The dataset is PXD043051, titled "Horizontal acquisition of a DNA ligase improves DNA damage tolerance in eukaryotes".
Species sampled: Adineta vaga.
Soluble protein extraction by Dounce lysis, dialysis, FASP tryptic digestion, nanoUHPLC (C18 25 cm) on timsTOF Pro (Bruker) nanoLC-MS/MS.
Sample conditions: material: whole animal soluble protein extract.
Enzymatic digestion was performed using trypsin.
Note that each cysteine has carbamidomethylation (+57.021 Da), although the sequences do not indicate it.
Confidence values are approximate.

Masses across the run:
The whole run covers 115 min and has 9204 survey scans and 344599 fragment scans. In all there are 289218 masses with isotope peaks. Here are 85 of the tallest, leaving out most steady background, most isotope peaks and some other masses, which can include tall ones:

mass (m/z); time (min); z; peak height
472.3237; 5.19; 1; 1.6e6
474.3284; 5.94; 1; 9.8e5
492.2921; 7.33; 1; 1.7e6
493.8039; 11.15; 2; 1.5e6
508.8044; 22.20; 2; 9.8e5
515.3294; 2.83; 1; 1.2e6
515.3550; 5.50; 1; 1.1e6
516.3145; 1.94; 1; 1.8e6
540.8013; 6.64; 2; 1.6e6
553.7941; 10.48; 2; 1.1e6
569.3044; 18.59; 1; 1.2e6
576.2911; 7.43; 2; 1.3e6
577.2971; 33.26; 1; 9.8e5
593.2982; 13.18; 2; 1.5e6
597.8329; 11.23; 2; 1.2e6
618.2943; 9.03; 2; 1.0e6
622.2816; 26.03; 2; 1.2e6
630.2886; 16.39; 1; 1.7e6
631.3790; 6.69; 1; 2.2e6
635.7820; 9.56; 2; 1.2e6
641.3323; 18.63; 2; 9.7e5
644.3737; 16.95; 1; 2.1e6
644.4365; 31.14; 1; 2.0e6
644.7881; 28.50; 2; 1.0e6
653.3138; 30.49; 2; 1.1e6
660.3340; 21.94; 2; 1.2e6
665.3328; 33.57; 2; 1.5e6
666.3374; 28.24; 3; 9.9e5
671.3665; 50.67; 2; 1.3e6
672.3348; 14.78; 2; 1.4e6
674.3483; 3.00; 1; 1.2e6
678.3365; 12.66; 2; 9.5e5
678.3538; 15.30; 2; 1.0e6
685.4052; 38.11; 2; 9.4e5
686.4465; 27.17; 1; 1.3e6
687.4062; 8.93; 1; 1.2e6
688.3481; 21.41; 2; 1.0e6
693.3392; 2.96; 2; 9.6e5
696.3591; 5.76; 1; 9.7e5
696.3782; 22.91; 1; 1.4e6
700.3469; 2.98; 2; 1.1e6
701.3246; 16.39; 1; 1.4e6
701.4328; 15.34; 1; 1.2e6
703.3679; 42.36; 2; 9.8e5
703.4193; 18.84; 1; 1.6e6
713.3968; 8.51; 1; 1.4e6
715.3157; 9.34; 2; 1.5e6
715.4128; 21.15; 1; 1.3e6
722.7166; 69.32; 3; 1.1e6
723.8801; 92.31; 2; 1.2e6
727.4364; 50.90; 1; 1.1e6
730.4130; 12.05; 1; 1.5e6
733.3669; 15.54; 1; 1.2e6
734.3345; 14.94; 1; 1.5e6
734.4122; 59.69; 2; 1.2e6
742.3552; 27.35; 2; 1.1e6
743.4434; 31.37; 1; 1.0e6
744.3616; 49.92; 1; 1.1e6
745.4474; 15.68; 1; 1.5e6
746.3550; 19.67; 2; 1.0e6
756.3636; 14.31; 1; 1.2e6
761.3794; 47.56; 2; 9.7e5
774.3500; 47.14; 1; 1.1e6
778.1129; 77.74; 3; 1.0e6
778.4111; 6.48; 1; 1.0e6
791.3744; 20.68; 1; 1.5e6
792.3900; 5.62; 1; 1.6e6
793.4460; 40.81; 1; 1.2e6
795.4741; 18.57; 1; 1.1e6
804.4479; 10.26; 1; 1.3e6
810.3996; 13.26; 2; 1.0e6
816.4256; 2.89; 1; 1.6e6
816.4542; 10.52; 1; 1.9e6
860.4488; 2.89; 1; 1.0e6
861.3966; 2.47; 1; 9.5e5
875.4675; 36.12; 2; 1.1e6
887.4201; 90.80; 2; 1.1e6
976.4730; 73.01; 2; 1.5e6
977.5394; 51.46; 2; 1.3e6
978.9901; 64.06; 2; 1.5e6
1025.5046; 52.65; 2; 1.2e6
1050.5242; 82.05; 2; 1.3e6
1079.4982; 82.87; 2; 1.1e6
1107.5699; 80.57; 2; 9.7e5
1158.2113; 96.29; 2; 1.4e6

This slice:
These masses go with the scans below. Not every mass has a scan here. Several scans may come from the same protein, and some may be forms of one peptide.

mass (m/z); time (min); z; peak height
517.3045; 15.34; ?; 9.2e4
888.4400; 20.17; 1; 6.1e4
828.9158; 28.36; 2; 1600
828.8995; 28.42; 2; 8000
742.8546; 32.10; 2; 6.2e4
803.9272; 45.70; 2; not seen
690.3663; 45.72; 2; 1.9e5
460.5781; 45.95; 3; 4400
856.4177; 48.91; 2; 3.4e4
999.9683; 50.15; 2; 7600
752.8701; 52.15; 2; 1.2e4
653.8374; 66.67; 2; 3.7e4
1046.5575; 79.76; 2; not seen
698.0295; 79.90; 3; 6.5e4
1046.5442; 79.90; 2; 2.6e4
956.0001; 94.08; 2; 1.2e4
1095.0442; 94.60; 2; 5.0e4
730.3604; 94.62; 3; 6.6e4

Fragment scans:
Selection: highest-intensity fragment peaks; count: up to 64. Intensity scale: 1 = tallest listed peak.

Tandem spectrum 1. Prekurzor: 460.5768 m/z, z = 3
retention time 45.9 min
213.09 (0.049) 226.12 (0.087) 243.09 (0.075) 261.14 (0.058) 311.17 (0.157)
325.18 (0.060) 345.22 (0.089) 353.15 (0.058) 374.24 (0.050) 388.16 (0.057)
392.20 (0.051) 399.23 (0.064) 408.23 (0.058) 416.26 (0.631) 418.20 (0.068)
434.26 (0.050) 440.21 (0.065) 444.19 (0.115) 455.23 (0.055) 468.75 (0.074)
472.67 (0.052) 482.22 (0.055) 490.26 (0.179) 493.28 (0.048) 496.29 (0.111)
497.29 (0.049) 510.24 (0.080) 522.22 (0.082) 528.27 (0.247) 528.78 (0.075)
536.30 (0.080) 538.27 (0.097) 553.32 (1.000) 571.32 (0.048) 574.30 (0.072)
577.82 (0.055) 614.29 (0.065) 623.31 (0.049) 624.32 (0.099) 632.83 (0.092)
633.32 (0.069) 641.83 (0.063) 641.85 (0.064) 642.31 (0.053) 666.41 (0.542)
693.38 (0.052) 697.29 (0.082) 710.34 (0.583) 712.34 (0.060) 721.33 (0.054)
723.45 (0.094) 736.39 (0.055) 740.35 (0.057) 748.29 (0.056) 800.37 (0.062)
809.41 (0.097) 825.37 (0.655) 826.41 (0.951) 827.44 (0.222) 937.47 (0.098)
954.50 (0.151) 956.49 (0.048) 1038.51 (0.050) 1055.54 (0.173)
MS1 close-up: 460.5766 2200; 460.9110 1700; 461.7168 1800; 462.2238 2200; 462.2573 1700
Peak annotations:
y3 345.22
y4 416.26
y5 553.32
y6 666.41
y8 954.50
y9 1055.54
y9(2+) 528.27
y11(2+) 641.83
b2 226.12
b3 325.18
y4-NH3 399.23
y5-NH3 536.30
y8-NH3 937.47
y9-NH3 1038.51
y11-H2O(2+) 632.83
y11-NH3(2+) 633.32
b4-H2O 408.23
b6-NH3 697.29
b7-H2O 809.41
Peptide candidates:
  PQVTQCIHALGR (confidence 99%)
Source protein: Calponin-homology (CH) domain-containing protein (EDS130_LOCUS31690, A0A815F702, Adineta ricciae)

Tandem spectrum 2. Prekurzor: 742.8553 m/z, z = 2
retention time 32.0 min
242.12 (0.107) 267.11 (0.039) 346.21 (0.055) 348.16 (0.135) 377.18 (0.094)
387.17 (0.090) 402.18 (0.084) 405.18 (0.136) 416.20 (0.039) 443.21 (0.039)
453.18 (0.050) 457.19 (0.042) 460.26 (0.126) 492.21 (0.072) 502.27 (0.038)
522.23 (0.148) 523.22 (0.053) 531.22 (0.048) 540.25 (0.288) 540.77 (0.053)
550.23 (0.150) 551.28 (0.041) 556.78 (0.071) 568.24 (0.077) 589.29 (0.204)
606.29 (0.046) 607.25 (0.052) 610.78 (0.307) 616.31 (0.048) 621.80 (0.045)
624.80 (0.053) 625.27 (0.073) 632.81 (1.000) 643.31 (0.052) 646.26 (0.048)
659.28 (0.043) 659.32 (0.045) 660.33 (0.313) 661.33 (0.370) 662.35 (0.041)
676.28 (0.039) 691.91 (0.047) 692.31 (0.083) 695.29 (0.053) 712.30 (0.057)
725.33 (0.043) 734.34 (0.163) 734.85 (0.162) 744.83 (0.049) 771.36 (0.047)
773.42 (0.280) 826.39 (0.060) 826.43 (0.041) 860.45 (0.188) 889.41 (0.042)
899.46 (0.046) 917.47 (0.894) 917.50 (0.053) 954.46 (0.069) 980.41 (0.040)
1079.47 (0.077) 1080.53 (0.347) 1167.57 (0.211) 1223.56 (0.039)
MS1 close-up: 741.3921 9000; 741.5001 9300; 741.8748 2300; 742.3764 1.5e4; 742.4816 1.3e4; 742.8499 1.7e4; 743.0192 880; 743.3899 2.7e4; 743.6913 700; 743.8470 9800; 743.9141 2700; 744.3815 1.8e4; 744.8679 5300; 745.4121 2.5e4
Peak annotations:
y3 346.21
y4 460.26
y5 589.29
y6 660.33
y7 773.42
y8 860.45
y9 917.47
y10 1080.53
y10(2+) 540.77
y11 1167.57
y12(2+) 632.81
y13(2+) 661.33
b4 405.18
b5 568.24
b6 625.27
b7 712.30
y6-NH3 643.31
y9-H2O 899.46
b4-H2O 387.17
b5-H2O 550.23
b6-H2O 607.25
a4 377.18
a5 540.25
precursor-NH3(2+) 734.34
int. GPS 242.12
int. PSY 348.16
int. PSYGS 492.21
Peptide candidates:
  YGPSYGSLAENQAK (confidence 99%)
Source protein: Calponin-homology (CH) domain-containing protein (EDS130_LOCUS31690, A0A815F702, Adineta ricciae)

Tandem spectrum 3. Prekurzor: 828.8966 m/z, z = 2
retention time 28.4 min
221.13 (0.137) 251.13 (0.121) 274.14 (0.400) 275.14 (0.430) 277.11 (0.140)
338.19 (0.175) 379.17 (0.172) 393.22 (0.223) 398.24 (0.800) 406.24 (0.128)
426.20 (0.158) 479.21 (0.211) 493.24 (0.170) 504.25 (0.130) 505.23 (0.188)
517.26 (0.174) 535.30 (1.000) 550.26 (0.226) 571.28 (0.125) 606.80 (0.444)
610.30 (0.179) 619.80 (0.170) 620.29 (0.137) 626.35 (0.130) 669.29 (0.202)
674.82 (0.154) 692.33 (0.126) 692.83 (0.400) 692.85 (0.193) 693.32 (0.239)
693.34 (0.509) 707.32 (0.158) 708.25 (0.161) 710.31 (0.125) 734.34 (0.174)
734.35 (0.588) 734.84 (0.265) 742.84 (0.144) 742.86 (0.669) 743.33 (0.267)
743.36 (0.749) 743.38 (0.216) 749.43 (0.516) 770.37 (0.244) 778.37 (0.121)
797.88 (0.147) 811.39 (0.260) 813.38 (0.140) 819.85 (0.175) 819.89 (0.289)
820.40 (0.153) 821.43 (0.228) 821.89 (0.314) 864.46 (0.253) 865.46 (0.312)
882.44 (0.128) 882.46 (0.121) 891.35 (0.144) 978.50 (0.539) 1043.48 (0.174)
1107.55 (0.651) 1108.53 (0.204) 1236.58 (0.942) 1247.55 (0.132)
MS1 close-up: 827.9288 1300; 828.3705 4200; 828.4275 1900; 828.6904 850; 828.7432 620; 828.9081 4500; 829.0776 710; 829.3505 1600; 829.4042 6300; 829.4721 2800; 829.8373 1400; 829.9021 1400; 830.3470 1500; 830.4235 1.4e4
Peak annotations:
y4 398.24
y5 535.30
y7 749.43
y8 864.46
y9 978.50
y10 1107.55
y11 1236.58
y12(2+) 692.33
y13(2+) 742.86
y14(2+) 778.37
b3 274.14
b5 550.26
b13(2+) 707.32
y13-NH3(2+) 734.34
b8-NH3 891.35
precursor-H2O(2+) 819.89
y13-NH3(2+) iso1 734.84
y13(2+) iso1 743.36
Peptide candidates:
  TATFEENDTLHGPPK (confidence 99%)
Source protein: Bardet-Biedl syndrome 1 (EDS130_LOCUS12303, A0A814D793, Adineta ricciae)

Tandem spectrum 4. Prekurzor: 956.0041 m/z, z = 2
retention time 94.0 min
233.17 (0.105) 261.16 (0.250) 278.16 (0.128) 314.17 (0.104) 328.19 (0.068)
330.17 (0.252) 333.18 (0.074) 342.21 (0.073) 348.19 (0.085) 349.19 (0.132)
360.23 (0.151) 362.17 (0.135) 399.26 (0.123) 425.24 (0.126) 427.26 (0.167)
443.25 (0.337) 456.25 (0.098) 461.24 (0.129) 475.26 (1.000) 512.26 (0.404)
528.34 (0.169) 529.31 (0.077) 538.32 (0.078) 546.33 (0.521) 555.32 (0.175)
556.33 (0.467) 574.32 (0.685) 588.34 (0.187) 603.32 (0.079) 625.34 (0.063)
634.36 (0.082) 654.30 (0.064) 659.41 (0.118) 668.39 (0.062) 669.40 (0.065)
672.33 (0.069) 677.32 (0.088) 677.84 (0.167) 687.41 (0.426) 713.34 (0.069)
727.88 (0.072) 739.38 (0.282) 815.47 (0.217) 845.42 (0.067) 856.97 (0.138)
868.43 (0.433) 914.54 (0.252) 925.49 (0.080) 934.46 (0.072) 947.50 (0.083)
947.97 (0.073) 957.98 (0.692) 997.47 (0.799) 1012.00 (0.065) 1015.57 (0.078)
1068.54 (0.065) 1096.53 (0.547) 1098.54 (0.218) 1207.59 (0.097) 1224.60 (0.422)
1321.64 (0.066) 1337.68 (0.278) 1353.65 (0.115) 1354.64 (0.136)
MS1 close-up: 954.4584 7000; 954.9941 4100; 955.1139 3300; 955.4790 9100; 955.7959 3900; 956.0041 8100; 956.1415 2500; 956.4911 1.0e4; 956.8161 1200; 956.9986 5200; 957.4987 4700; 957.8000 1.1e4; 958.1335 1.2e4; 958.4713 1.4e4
Peak annotations:
y2 278.16
y3 349.19
y4 512.26
y5 625.34
y6 739.38
y7 868.43
y8 997.47
y9 1096.53
y10 1224.60
y11 1337.68
b2 261.16
b3 360.23
b4 475.26
b5 574.32
b6 687.41
b7 815.47
b8 914.54
y10-NH3 1207.59
b6-H2O 669.40
a2 233.17
a5 546.33
a6 659.41
precursor-NH3(2+) 947.50
int. VDV 314.17
int. LVD 328.19
int. IYA 348.19
int. LVDV 427.26
int. DVIQ 456.25
Peptide candidates:
  FLVDVIQVEENIYAMK (confidence 99%)
Source protein: Bardet-Biedl syndrome 1 (EDS130_LOCUS12303, A0A814D793, Adineta ricciae)

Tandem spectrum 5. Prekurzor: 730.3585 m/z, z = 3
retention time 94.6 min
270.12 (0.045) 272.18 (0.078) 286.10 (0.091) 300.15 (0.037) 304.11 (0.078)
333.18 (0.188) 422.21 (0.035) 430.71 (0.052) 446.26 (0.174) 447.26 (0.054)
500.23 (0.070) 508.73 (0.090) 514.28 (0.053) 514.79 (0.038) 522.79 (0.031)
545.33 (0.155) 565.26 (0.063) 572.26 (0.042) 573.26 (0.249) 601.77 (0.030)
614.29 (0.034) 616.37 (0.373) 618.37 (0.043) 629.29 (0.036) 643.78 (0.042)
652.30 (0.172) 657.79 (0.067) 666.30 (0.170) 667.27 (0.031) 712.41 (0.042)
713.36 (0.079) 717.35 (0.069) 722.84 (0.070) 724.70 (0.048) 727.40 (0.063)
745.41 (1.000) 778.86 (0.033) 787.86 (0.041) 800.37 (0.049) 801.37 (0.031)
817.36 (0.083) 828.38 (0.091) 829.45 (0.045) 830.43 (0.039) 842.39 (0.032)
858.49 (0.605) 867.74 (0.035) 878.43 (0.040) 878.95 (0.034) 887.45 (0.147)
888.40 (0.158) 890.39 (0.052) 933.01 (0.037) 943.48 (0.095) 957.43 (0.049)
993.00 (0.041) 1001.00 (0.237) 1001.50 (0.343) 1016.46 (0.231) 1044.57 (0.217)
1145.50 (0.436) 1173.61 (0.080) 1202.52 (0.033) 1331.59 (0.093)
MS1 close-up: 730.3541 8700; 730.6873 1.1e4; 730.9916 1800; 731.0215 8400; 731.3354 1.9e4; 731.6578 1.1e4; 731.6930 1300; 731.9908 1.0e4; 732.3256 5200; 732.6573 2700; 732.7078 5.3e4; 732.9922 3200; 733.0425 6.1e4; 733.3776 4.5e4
Peak annotations:
y3 333.18
y4 446.26
y5 545.33
y6 616.37
y7 745.41
y8 858.49
y9 1044.57
y9(2+) 522.79
y10 1173.61
y16(2+) 943.48
y17(2+) 1001.00
b3 304.11
b7 817.36
b8 888.40
b9 1016.46
b9(2+) 508.73
b10 1145.50
b10(2+) 573.26
b11 1331.59
b11(2+) 666.30
b12(2+) 722.84
y7-H2O 727.40
y9-NH3(2+) 514.28
y15-NH3(2+) 878.43
b3-H2O 286.10
b11-NH3(2+) 657.79
precursor-NH3(3+) 724.70
int. EAV 300.15
y17(2+) iso1 1001.50
Peptide candidates:
  STDLDREAQEWIEAVIGEK (confidence 99%)
Source protein: Calponin-homology (CH) domain-containing protein (EDS130_LOCUS31690, A0A815F702, Adineta ricciae)

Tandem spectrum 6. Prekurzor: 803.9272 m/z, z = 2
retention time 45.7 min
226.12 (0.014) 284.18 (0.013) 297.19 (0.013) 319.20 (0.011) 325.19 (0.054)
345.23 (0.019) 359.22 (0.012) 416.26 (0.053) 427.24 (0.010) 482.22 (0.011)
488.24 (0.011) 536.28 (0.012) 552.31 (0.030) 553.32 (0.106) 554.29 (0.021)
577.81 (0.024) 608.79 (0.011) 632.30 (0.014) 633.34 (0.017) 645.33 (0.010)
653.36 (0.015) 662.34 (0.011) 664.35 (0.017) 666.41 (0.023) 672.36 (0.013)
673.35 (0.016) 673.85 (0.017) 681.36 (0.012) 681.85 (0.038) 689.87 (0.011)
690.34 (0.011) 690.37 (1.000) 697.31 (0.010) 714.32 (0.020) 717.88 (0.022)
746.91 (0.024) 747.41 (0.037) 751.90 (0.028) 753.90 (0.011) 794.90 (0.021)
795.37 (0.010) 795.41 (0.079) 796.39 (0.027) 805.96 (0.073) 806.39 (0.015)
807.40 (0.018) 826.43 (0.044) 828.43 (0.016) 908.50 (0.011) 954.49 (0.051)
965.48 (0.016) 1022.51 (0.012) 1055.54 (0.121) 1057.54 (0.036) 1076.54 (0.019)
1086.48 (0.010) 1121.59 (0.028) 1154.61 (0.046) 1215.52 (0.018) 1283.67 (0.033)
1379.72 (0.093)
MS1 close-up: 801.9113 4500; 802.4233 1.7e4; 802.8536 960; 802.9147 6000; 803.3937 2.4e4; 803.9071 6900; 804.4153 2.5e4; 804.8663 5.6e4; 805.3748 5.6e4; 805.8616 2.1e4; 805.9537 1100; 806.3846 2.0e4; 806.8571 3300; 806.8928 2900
Against scan 1, this peptide measures about 227.13 Da heavier. The peaks in common include that scan's y3, y4, y5, y6, y8 and y9. Moved by the same mass: scan 1's b3 to 552.31 (b5 here).
Peak annotations:
y3 345.23
y4 416.26
y5 553.32
y6 666.41
y7 826.43
y8 954.49
y9 1055.54
y10 1154.61
y10(2+) 577.81
y12 1379.72
y12(2+) 690.37
y13(2+) 746.91
b3 325.19
b5 552.31
b6 653.36
y12-H2O(2+) 681.36
y12-NH3(2+) 681.85
a3 297.19
precursor-NH3(2+) 795.41
int. PQ 226.12
int. CIHA 482.22
int. PQVTQ 554.29
y13(2+) iso1 747.41
Peptide candidates:
  NIPQVTQCIHALGR (confidence 99%)
Source protein: Calponin-homology (CH) domain-containing protein (EDS130_LOCUS31690, A0A815F702, Adineta ricciae)

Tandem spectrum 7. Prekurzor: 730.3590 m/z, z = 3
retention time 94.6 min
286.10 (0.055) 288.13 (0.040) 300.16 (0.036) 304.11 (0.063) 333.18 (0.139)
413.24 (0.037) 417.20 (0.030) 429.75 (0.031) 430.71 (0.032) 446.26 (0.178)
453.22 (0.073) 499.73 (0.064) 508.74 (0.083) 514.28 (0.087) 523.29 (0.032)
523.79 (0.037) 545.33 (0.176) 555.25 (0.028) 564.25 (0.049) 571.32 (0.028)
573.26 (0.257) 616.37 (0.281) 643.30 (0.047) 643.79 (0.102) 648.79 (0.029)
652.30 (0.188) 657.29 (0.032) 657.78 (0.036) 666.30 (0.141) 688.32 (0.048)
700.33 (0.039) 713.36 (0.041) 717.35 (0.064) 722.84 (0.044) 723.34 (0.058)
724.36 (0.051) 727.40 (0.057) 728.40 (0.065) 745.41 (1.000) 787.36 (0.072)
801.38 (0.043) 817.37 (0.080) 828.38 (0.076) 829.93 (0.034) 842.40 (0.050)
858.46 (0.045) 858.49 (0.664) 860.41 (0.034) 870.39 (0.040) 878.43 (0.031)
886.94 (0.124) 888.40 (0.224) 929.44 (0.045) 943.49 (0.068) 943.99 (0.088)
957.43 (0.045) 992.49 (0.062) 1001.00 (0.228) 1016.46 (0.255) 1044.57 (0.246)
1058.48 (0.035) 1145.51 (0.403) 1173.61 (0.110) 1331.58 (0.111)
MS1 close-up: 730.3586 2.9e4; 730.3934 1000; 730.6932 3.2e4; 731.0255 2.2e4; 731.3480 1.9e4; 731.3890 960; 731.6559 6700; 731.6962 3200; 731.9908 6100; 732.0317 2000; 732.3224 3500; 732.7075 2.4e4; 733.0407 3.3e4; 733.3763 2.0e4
The same precursor as scan 5 and at about the same time. Recurring here: that scan's y5, y6, y7, y8, y9, y10, y16(2+) and y17(2+).
Peak annotations:
y3 333.18
y4 446.26
y5 545.33
y6 616.37
y7 745.41
y8 858.49
y8(2+) 429.75
y9 1044.57
y10 1173.61
y15(2+) 886.94
y16(2+) 943.49
y17(2+) 1001.00
b3 304.11
b4 417.20
b6 688.32
b7 817.37
b8 888.40
b9 1016.46
b9(2+) 508.74
b10 1145.51
b10(2+) 573.26
b11 1331.58
b11(2+) 666.30
b12(2+) 722.84
b13(2+) 787.36
y7-H2O 727.40
y9-NH3(2+) 514.28
y15-NH3(2+) 878.43
y17-NH3(2+) 992.49
b3-H2O 286.10
b8-H2O 870.39
b9-H2O(2+) 499.73
b10-H2O(2+) 564.25
b11-H2O(2+) 657.29
b11-NH3(2+) 657.78
a8 860.41
precursor-H2O(3+) 724.36
int. EAV 300.16
int. IEAV 413.24
b12(2+) iso1 723.34
y16(2+) iso1 943.99
Peptide candidates:
  STDLDREAQEWIEAVIGEK (confidence 99%)
Source protein: Calponin-homology (CH) domain-containing protein (EDS130_LOCUS31690, A0A815F702, Adineta ricciae)

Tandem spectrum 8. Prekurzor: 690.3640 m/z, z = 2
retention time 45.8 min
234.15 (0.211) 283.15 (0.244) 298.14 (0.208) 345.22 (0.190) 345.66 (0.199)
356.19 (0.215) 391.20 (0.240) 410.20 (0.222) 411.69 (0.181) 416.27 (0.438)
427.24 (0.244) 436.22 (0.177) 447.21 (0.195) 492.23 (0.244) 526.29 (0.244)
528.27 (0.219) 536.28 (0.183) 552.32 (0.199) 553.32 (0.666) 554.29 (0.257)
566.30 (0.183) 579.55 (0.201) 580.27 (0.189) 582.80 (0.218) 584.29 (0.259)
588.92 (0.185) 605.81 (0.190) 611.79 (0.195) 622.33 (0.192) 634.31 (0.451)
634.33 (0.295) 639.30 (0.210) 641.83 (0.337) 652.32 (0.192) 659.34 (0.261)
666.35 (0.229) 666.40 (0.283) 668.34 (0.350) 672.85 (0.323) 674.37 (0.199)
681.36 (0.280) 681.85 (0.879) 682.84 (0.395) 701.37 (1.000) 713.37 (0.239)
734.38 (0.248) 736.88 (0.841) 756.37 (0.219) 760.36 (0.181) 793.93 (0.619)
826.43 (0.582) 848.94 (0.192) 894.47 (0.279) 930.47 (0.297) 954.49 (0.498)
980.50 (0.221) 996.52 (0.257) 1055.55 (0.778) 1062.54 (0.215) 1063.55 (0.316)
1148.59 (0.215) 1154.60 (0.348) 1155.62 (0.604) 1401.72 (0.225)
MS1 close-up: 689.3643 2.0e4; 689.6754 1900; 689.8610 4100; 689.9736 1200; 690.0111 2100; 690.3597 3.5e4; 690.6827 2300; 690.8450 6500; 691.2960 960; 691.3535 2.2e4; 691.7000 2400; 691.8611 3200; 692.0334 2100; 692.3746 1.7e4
Same neutral mass as scan 1, in a different charge state and at about the same time. The peaks in common include that scan's y3, y4, y5, y6, y8, y9, y9(2+) and y11(2+).
Peak annotations:
y3 345.22
y4 416.27
y5 553.32
y6 666.40
y7 826.43
y8 954.49
y9 1055.55
y9(2+) 528.27
y10 1154.60
y11(2+) 641.83
b5 554.29
b10 1148.59
b5-H2O 536.28
a5 526.29
precursor-H2O(2+) 681.36
precursor-NH3(2+) 681.85
Peptide candidates:
  PQVTQCIHALGR (confidence 99%)
Source protein: Calponin-homology (CH) domain-containing protein (EDS130_LOCUS31690, A0A815F702, Adineta ricciae)

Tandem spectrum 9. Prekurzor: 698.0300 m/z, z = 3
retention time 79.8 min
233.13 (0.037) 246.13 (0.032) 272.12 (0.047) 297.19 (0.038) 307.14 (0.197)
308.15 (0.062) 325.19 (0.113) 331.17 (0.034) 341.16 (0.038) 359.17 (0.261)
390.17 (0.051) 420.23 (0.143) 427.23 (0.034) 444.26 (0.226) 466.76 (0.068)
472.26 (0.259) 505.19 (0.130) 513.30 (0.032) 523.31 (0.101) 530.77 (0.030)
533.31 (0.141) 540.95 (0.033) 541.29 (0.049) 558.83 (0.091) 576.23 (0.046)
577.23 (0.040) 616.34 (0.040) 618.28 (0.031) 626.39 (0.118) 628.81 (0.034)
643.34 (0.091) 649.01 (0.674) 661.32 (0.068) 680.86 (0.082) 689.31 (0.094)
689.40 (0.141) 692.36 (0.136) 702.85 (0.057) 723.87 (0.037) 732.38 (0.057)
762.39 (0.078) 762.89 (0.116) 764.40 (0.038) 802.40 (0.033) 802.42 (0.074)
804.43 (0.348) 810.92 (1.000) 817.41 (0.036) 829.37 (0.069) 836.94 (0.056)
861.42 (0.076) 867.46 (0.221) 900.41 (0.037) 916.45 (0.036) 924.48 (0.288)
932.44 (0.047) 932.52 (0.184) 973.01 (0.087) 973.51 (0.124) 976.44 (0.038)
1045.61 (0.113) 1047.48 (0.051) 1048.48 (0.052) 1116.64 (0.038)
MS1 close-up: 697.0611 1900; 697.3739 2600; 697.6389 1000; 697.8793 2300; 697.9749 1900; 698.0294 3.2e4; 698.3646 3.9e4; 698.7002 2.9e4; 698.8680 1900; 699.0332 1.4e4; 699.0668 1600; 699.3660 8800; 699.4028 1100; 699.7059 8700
Peak annotations:
y2 307.14
y3 420.23
y4 533.31
y12(2+) 680.86
y13(2+) 762.39
y14(2+) 810.92
y15(2+) 867.46
y16(2+) 924.48
y17(2+) 973.01
y17(3+) 649.01
b3 359.17
b4 472.26
b6 732.38
b15(2+) 836.94
b11-H2O(2+) 628.81
a3 331.17
a4 444.26
precursor-NH3(3+) 692.36
int. PNL 325.19
y13(2+) iso1 762.89
y17(2+) iso1 973.51
Peptide candidates:
  FPNLPYDDALKDGILLCK (confidence 99%)
Source protein: Calponin-homology (CH) domain-containing protein (EDS130_LOCUS31690, A0A815F702, Adineta ricciae)

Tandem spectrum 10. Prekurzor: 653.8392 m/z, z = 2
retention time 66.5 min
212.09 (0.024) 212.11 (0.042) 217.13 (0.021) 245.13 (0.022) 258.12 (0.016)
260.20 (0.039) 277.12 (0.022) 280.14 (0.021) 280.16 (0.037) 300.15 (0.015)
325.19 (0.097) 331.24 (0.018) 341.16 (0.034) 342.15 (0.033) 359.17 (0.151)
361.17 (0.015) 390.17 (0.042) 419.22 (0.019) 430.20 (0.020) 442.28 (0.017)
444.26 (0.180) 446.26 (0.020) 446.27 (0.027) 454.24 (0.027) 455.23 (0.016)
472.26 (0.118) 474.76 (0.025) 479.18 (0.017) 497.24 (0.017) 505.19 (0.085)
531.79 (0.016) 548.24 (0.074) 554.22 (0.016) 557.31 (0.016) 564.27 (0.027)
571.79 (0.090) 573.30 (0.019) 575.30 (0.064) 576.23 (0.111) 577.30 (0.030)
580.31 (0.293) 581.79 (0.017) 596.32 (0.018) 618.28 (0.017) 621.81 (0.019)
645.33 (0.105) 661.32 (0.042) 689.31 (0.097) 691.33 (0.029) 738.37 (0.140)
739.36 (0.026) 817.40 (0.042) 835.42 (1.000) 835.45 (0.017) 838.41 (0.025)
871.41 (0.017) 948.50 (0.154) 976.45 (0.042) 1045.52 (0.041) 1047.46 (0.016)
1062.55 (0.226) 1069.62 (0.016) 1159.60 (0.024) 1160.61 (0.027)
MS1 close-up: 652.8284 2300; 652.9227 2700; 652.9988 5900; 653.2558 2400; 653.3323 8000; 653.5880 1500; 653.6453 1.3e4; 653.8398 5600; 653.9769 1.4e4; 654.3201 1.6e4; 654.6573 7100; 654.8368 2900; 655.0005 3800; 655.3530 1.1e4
Peak annotations: none made
Peptide candidates: unassigned

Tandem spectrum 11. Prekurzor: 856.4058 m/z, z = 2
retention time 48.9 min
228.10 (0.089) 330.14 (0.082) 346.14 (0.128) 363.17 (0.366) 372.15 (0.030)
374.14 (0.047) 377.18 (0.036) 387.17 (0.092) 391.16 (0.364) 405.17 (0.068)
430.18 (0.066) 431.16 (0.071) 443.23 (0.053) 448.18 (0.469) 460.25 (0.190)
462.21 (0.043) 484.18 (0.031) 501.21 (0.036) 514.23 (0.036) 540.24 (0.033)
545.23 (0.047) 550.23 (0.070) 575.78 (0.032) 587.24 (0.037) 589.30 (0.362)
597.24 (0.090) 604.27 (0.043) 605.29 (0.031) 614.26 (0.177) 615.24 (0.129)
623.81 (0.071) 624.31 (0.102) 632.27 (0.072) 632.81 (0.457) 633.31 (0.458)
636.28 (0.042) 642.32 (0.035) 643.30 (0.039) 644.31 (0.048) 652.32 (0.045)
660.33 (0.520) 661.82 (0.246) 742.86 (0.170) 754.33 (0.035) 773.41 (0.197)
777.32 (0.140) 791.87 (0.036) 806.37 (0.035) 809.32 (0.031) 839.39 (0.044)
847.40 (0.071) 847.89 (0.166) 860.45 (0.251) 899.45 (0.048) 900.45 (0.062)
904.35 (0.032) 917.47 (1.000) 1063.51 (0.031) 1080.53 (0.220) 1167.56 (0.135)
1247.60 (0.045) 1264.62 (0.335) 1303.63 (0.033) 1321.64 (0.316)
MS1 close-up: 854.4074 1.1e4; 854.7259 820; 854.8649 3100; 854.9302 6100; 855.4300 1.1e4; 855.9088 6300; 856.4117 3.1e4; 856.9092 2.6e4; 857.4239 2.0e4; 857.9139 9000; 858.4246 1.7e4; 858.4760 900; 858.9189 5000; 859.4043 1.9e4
Relative to scan 2, this peptide measures about 227.10 Da heavier. Shared peaks include that scan's y5, y6, y7, y8, y9, y10, y11 and y12(2+). Moved by the same mass: that scan's b4 to 632.27 (b6 here).
Peak annotations:
y4 460.25
y5 589.30
y6 660.33
y7 773.41
y8 860.45
y9 917.47
y10 1080.53
y11 1167.56
y12 1264.62
y12(2+) 632.81
y13 1321.64
y14(2+) 742.86
b2 228.10
b3 391.16
b4 448.18
b5 545.23
b6 632.27
y4-NH3 443.23
y6-H2O 642.32
y6-NH3 643.30
y9-H2O 899.45
y9-NH3 900.45
y10-NH3 1063.51
y11-NH3(2+) 575.78
y12-NH3 1247.60
y12-H2O(2+) 623.81
y13-H2O 1303.63
y13-H2O(2+) 652.32
b3-NH3 374.14
b4-H2O 430.18
b4-NH3 431.16
b6-H2O 614.26
b6-NH3 615.24
b7-H2O 777.32
a3 363.17
a6 604.27
precursor-H2O(2+) 847.40
precursor-NH3(2+) 847.89
int. ENQ 372.15
int. PSYGSL 605.29
y12-H2O(2+) iso1 624.31
y12(2+) iso1 633.31
Peptide candidates:
  [Acetyl]-ANYGPSYGSLAENQAK (confidence 99%)
Source protein: Calponin-homology (CH) domain-containing protein (EDS130_LOCUS31690, A0A815F702, Adineta ricciae)

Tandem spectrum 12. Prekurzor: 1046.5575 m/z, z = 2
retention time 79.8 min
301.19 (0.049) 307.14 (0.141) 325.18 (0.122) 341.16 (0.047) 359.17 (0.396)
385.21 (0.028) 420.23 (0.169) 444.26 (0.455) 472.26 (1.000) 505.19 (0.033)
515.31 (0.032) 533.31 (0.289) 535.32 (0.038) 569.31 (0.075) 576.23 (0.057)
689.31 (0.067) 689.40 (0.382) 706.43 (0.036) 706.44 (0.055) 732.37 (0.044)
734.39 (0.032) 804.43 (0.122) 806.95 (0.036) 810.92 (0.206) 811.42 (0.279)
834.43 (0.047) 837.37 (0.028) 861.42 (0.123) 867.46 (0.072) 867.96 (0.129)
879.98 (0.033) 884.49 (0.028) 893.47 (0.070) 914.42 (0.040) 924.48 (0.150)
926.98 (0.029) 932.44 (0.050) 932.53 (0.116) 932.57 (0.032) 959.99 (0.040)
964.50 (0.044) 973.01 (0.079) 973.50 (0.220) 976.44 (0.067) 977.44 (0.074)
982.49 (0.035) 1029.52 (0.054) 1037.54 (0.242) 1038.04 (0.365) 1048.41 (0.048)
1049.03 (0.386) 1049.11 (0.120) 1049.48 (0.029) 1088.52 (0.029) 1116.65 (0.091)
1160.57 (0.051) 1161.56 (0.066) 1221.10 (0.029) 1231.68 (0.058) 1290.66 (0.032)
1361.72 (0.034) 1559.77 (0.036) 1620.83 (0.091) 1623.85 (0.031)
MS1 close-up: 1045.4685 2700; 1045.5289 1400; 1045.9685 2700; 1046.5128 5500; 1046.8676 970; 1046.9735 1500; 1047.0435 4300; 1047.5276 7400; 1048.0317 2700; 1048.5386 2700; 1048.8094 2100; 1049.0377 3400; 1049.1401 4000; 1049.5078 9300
The same neutral mass as scan 9, in a different charge state and at about the same time. The peaks in common include scan 9's b6, y2, y3, y4, y14(2+), y15(2+), y16(2+) and y17(2+).
Peak annotations:
y2 307.14
y3 420.23
y4 533.31
y14 1620.83
y14(2+) 810.92
y15(2+) 867.46
y16(2+) 924.48
y17(2+) 973.01
b3 359.17
b4 472.26
b5 569.31
b6 732.37
b14 1559.77
b16(2+) 893.47
b3-H2O 341.16
a4 444.26
precursor-H2O(2+) 1037.54
precursor-NH3(2+) 1038.04
int. PNL 325.18
y14(2+) iso1 811.42
y15(2+) iso1 867.96
Peptide candidates:
  FPNLPYDDALKDGILLCK (confidence 90%)
Source protein: Calponin-homology (CH) domain-containing protein (EDS130_LOCUS31690, A0A815F702, Adineta ricciae)

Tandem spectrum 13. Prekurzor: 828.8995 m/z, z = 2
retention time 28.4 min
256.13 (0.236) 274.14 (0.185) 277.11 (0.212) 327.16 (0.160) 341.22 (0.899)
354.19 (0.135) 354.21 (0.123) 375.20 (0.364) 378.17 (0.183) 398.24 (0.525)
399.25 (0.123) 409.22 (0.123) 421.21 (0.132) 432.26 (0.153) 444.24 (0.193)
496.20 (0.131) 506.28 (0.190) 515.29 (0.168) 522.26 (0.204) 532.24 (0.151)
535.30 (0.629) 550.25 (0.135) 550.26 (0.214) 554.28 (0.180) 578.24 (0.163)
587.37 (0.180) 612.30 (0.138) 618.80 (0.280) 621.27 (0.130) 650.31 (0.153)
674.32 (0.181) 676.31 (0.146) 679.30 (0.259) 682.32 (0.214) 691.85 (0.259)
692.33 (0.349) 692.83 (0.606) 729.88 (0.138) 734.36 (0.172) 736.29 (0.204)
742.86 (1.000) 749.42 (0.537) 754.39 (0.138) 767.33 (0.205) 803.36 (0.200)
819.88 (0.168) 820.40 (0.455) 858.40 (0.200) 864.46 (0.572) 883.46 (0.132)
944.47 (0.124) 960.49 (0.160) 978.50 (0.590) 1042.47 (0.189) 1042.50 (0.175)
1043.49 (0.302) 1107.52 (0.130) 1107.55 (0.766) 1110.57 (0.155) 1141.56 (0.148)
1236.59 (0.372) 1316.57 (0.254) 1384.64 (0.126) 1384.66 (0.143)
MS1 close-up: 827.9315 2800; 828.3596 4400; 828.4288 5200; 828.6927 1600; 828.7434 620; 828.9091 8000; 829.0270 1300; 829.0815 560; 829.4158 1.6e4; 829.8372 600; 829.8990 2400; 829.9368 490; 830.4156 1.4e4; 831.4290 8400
Same precursor as scan 3 and at about the same time. Shared peaks include scan 3's y5, y7, y8, y9, y10, y11, y12(2+) and y13(2+).
Peak annotations:
y3 341.22
y4 398.24
y5 535.30
y7 749.42
y8 864.46
y9 978.50
y10 1107.55
y10(2+) 554.28
y11 1236.59
y11(2+) 618.80
y12(2+) 692.33
y13(2+) 742.86
b3 274.14
b4 421.21
b5 550.25
b6 679.30
b12 1316.57
y9-H2O 960.49
b3-H2O 256.13
b5-H2O 532.24
b11-H2O(2+) 621.27
a5 522.26
precursor-H2O(2+) 819.88
precursor-NH3(2+) 820.40
int. TFE 378.17
int. TLHG 409.22
Peptide candidates:
  TATFEENDTLHGPPK (confidence 99%)
Source protein: Bardet-Biedl syndrome 1 (EDS130_LOCUS12303, A0A814D793, Adineta ricciae)

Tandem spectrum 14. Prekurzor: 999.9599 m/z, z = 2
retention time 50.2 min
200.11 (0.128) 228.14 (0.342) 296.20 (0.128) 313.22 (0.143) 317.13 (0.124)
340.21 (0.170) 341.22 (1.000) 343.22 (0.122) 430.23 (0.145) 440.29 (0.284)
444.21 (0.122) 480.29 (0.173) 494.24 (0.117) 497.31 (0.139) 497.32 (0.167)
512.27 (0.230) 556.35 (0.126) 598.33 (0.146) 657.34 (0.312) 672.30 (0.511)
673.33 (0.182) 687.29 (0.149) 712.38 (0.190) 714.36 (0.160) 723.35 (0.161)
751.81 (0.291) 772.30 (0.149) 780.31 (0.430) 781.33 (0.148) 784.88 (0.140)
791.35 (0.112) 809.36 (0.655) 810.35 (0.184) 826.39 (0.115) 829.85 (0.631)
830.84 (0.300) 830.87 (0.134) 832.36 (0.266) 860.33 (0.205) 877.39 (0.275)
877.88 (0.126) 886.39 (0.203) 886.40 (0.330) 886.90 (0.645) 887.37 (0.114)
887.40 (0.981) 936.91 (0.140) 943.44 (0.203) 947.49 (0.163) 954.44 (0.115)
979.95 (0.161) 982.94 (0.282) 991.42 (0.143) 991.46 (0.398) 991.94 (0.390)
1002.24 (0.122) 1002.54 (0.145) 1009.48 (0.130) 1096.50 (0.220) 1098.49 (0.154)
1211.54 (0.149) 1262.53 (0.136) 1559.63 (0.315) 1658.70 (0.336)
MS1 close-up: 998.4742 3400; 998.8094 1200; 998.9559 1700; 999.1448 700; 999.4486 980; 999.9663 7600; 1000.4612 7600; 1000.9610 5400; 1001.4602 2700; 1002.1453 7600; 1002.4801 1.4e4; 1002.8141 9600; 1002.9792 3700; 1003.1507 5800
Peak annotations:
y4 512.27
y5 672.30
y6 809.36
y8 1009.48
y9 1096.50
y10 1211.54
y12(2+) 751.81
y13 1559.63
y13(2+) 780.31
y14 1658.70
y14(2+) 829.85
y15(2+) 886.39
b2 228.14
b3 341.22
b4 440.29
b5 497.31
b6 657.34
y6-H2O 791.35
y15-H2O(2+) 877.39
y15-NH3(2+) 877.88
b5-NH3 480.29
a3 313.22
int. VGC 317.13
Peptide candidates:
  NIIVGCMDSSLHCYTTK (confidence 99%)
Source protein: Bardet-Biedl syndrome 1 (EDS130_LOCUS12303, A0A814D793, Adineta ricciae)

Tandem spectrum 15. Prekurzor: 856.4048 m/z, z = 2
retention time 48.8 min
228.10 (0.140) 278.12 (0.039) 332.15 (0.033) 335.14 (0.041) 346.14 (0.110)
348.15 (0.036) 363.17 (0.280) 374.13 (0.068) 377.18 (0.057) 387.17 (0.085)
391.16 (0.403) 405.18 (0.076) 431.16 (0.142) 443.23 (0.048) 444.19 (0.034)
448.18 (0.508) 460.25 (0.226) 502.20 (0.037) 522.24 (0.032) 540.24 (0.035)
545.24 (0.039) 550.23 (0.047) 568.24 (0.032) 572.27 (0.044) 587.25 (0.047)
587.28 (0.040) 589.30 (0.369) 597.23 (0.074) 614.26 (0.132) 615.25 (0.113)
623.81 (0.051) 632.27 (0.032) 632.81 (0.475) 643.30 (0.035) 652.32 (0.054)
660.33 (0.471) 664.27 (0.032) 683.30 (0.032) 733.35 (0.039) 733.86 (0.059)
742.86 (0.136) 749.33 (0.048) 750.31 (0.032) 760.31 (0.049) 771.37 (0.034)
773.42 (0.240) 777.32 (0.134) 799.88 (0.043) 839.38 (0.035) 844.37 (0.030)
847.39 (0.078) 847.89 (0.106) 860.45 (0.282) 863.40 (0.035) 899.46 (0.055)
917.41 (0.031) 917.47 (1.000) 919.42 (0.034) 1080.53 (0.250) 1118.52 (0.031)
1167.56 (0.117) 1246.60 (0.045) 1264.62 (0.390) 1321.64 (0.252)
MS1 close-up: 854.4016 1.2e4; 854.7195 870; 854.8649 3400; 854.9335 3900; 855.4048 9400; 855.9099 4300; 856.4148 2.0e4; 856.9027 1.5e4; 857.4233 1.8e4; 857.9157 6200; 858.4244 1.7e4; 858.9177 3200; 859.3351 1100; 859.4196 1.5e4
The same precursor as scan 11 and at about the same time. Recurring here: scan 11's y8, y9, y10, y11, y12, y12(2+), y13 and y14(2+).
Peak annotations:
y4 460.25
y5 589.30
y6 660.33
y7 773.42
y8 860.45
y9 917.47
y10 1080.53
y11 1167.56
y12 1264.62
y12(2+) 632.81
y13 1321.64
y14(2+) 742.86
y15(2+) 799.88
b2 228.10
b3 391.16
b4 448.18
b5 545.24
b6 632.27
y4-NH3 443.23
y5-NH3 572.27
y6-NH3 643.30
y9-H2O 899.46
y12-H2O 1246.60
y12-H2O(2+) 623.81
y13-H2O(2+) 652.32
y14-H2O(2+) 733.86
b3-NH3 374.13
b4-NH3 431.16
b6-H2O 614.26
b7-H2O 777.32
a3 363.17
precursor-H2O(2+) 847.39
precursor-NH3(2+) 847.89
int. NYG 335.14
int. YGPS 405.18
Peptide candidates:
  [Acetyl]-ANYGPSYGSLAENQAK (confidence 99%)
Source protein: Calponin-homology (CH) domain-containing protein (EDS130_LOCUS31690, A0A815F702, Adineta ricciae)

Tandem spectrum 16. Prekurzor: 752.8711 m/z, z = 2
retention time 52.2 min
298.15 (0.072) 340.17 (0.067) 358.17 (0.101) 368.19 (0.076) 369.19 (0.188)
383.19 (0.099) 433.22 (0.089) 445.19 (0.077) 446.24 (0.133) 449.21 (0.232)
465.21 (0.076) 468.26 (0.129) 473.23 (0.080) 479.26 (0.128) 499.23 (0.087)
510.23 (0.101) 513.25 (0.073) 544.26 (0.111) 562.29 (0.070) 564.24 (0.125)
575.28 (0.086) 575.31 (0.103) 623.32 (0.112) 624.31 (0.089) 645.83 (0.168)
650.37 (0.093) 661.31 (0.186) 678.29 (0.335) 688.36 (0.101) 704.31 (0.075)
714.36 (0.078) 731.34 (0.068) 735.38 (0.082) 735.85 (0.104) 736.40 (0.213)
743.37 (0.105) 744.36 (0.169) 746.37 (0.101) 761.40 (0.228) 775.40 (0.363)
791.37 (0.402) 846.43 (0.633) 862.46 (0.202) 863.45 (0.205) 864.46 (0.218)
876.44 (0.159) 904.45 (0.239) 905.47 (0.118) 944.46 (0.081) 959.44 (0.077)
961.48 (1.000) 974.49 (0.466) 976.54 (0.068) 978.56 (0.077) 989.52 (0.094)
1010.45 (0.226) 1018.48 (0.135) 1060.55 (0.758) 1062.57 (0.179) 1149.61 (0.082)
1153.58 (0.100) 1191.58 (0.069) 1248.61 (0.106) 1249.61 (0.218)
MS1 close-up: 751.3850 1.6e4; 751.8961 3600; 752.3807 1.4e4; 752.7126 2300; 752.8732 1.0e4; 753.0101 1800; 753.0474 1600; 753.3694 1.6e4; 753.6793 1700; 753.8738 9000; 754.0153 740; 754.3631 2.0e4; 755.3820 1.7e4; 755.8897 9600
Peak annotations:
y4 449.21
y5 564.24
y6 678.29
y7 791.37
y8 904.45
y9 961.48
y10 1060.55
y11 1191.58
y12 1248.61
b6 544.26
b8 714.36
y9-NH3 944.46
Peptide candidates:
  AGQGMVGLLNDGMNK (confidence 99%)
Source protein: Calponin-homology (CH) domain-containing protein (EDS130_LOCUS31690, A0A815F702, Adineta ricciae)
Probable co-eluting peptide: ALESMQASLEAEAR (2+, m/z 753.36): y4 446.24, y6 688.36, b7 731.34, y7 775.40, y8 846.43, y9 974.49

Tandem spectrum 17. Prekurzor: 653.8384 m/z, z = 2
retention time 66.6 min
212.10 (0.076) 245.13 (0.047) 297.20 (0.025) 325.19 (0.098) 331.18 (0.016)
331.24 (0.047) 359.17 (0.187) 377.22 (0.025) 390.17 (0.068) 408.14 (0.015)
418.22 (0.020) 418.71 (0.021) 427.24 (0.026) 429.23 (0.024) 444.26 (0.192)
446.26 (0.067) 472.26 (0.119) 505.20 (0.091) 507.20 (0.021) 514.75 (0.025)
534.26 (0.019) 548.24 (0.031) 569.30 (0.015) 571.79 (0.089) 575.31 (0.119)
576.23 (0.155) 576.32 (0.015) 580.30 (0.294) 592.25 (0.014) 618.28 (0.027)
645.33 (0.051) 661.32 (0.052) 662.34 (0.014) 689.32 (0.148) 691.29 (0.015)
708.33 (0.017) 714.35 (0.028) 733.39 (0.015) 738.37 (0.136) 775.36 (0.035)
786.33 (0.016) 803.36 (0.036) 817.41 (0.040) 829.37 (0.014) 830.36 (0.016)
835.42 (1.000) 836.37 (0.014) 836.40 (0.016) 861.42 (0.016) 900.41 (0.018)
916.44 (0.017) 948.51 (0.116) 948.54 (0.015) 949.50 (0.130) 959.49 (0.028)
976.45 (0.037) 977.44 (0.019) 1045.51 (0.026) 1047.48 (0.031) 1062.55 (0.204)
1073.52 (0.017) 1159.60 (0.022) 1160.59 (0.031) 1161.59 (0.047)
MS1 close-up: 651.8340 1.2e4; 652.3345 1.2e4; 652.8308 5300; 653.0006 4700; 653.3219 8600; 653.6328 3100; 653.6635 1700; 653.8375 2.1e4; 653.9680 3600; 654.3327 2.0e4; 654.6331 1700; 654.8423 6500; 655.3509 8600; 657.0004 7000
Peak annotations: none made
Peptide candidates: none found

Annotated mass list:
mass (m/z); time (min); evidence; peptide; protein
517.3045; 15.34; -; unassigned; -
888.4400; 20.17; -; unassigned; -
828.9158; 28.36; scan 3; TATFEENDTLHGPPK; Bardet-Biedl syndrome 1 (A0A814D793)
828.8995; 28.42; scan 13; TATFEENDTLHGPPK; Bardet-Biedl syndrome 1 (A0A814D793)
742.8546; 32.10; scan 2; YGPSYGSLAENQAK; Calponin-homology (CH) domain-containing protein (A0A815F702)
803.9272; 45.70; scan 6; NIPQVTQCIHALGR; Calponin-homology (CH) domain-containing protein (A0A815F702)
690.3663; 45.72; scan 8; PQVTQCIHALGR; Calponin-homology (CH) domain-containing protein (A0A815F702)
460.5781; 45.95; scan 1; PQVTQCIHALGR; Calponin-homology (CH) domain-containing protein (A0A815F702)
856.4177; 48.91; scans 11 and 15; [Acetyl]-ANYGPSYGSLAENQAK; Calponin-homology (CH) domain-containing protein (A0A815F702)
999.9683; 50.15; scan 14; NIIVGCMDSSLHCYTTK; Bardet-Biedl syndrome 1 (A0A814D793)
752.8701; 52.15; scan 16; AGQGMVGLLNDGMNK; Calponin-homology (CH) domain-containing protein (A0A815F702)
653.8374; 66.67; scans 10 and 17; unassigned; -
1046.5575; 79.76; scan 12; FPNLPYDDALKDGILLCK; Calponin-homology (CH) domain-containing protein (A0A815F702)
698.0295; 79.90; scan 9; FPNLPYDDALKDGILLCK; Calponin-homology (CH) domain-containing protein (A0A815F702)
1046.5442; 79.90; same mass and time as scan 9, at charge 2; FPNLPYDDALKDGILLCK; Calponin-homology (CH) domain-containing protein (A0A815F702)
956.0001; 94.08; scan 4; FLVDVIQVEENIYAMK; Bardet-Biedl syndrome 1 (A0A814D793)
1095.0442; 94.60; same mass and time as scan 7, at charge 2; STDLDREAQEWIEAVIGEK; Calponin-homology (CH) domain-containing protein (A0A815F702)
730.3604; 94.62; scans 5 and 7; STDLDREAQEWIEAVIGEK; Calponin-homology (CH) domain-containing protein (A0A815F702)

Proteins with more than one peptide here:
- Scans 1, 2, 5, 6, 7, 8, 9, 11, 12, 15 and 16: 7 peptides of Calponin-homology (CH) domain-containing protein (EDS130_LOCUS31690, A0A815F702, Adineta ricciae). These scans cover residues 2-17, 23-59, 113-126 and 199-213 of its 228 residues.
- Scans 3, 4, 13 and 14: 3 peptides of Bardet-Biedl syndrome 1 (EDS130_LOCUS12303, A0A814D793, Adineta ricciae). These scans cover residues 324-340, 385-400 and 428-442 of its 618 residues.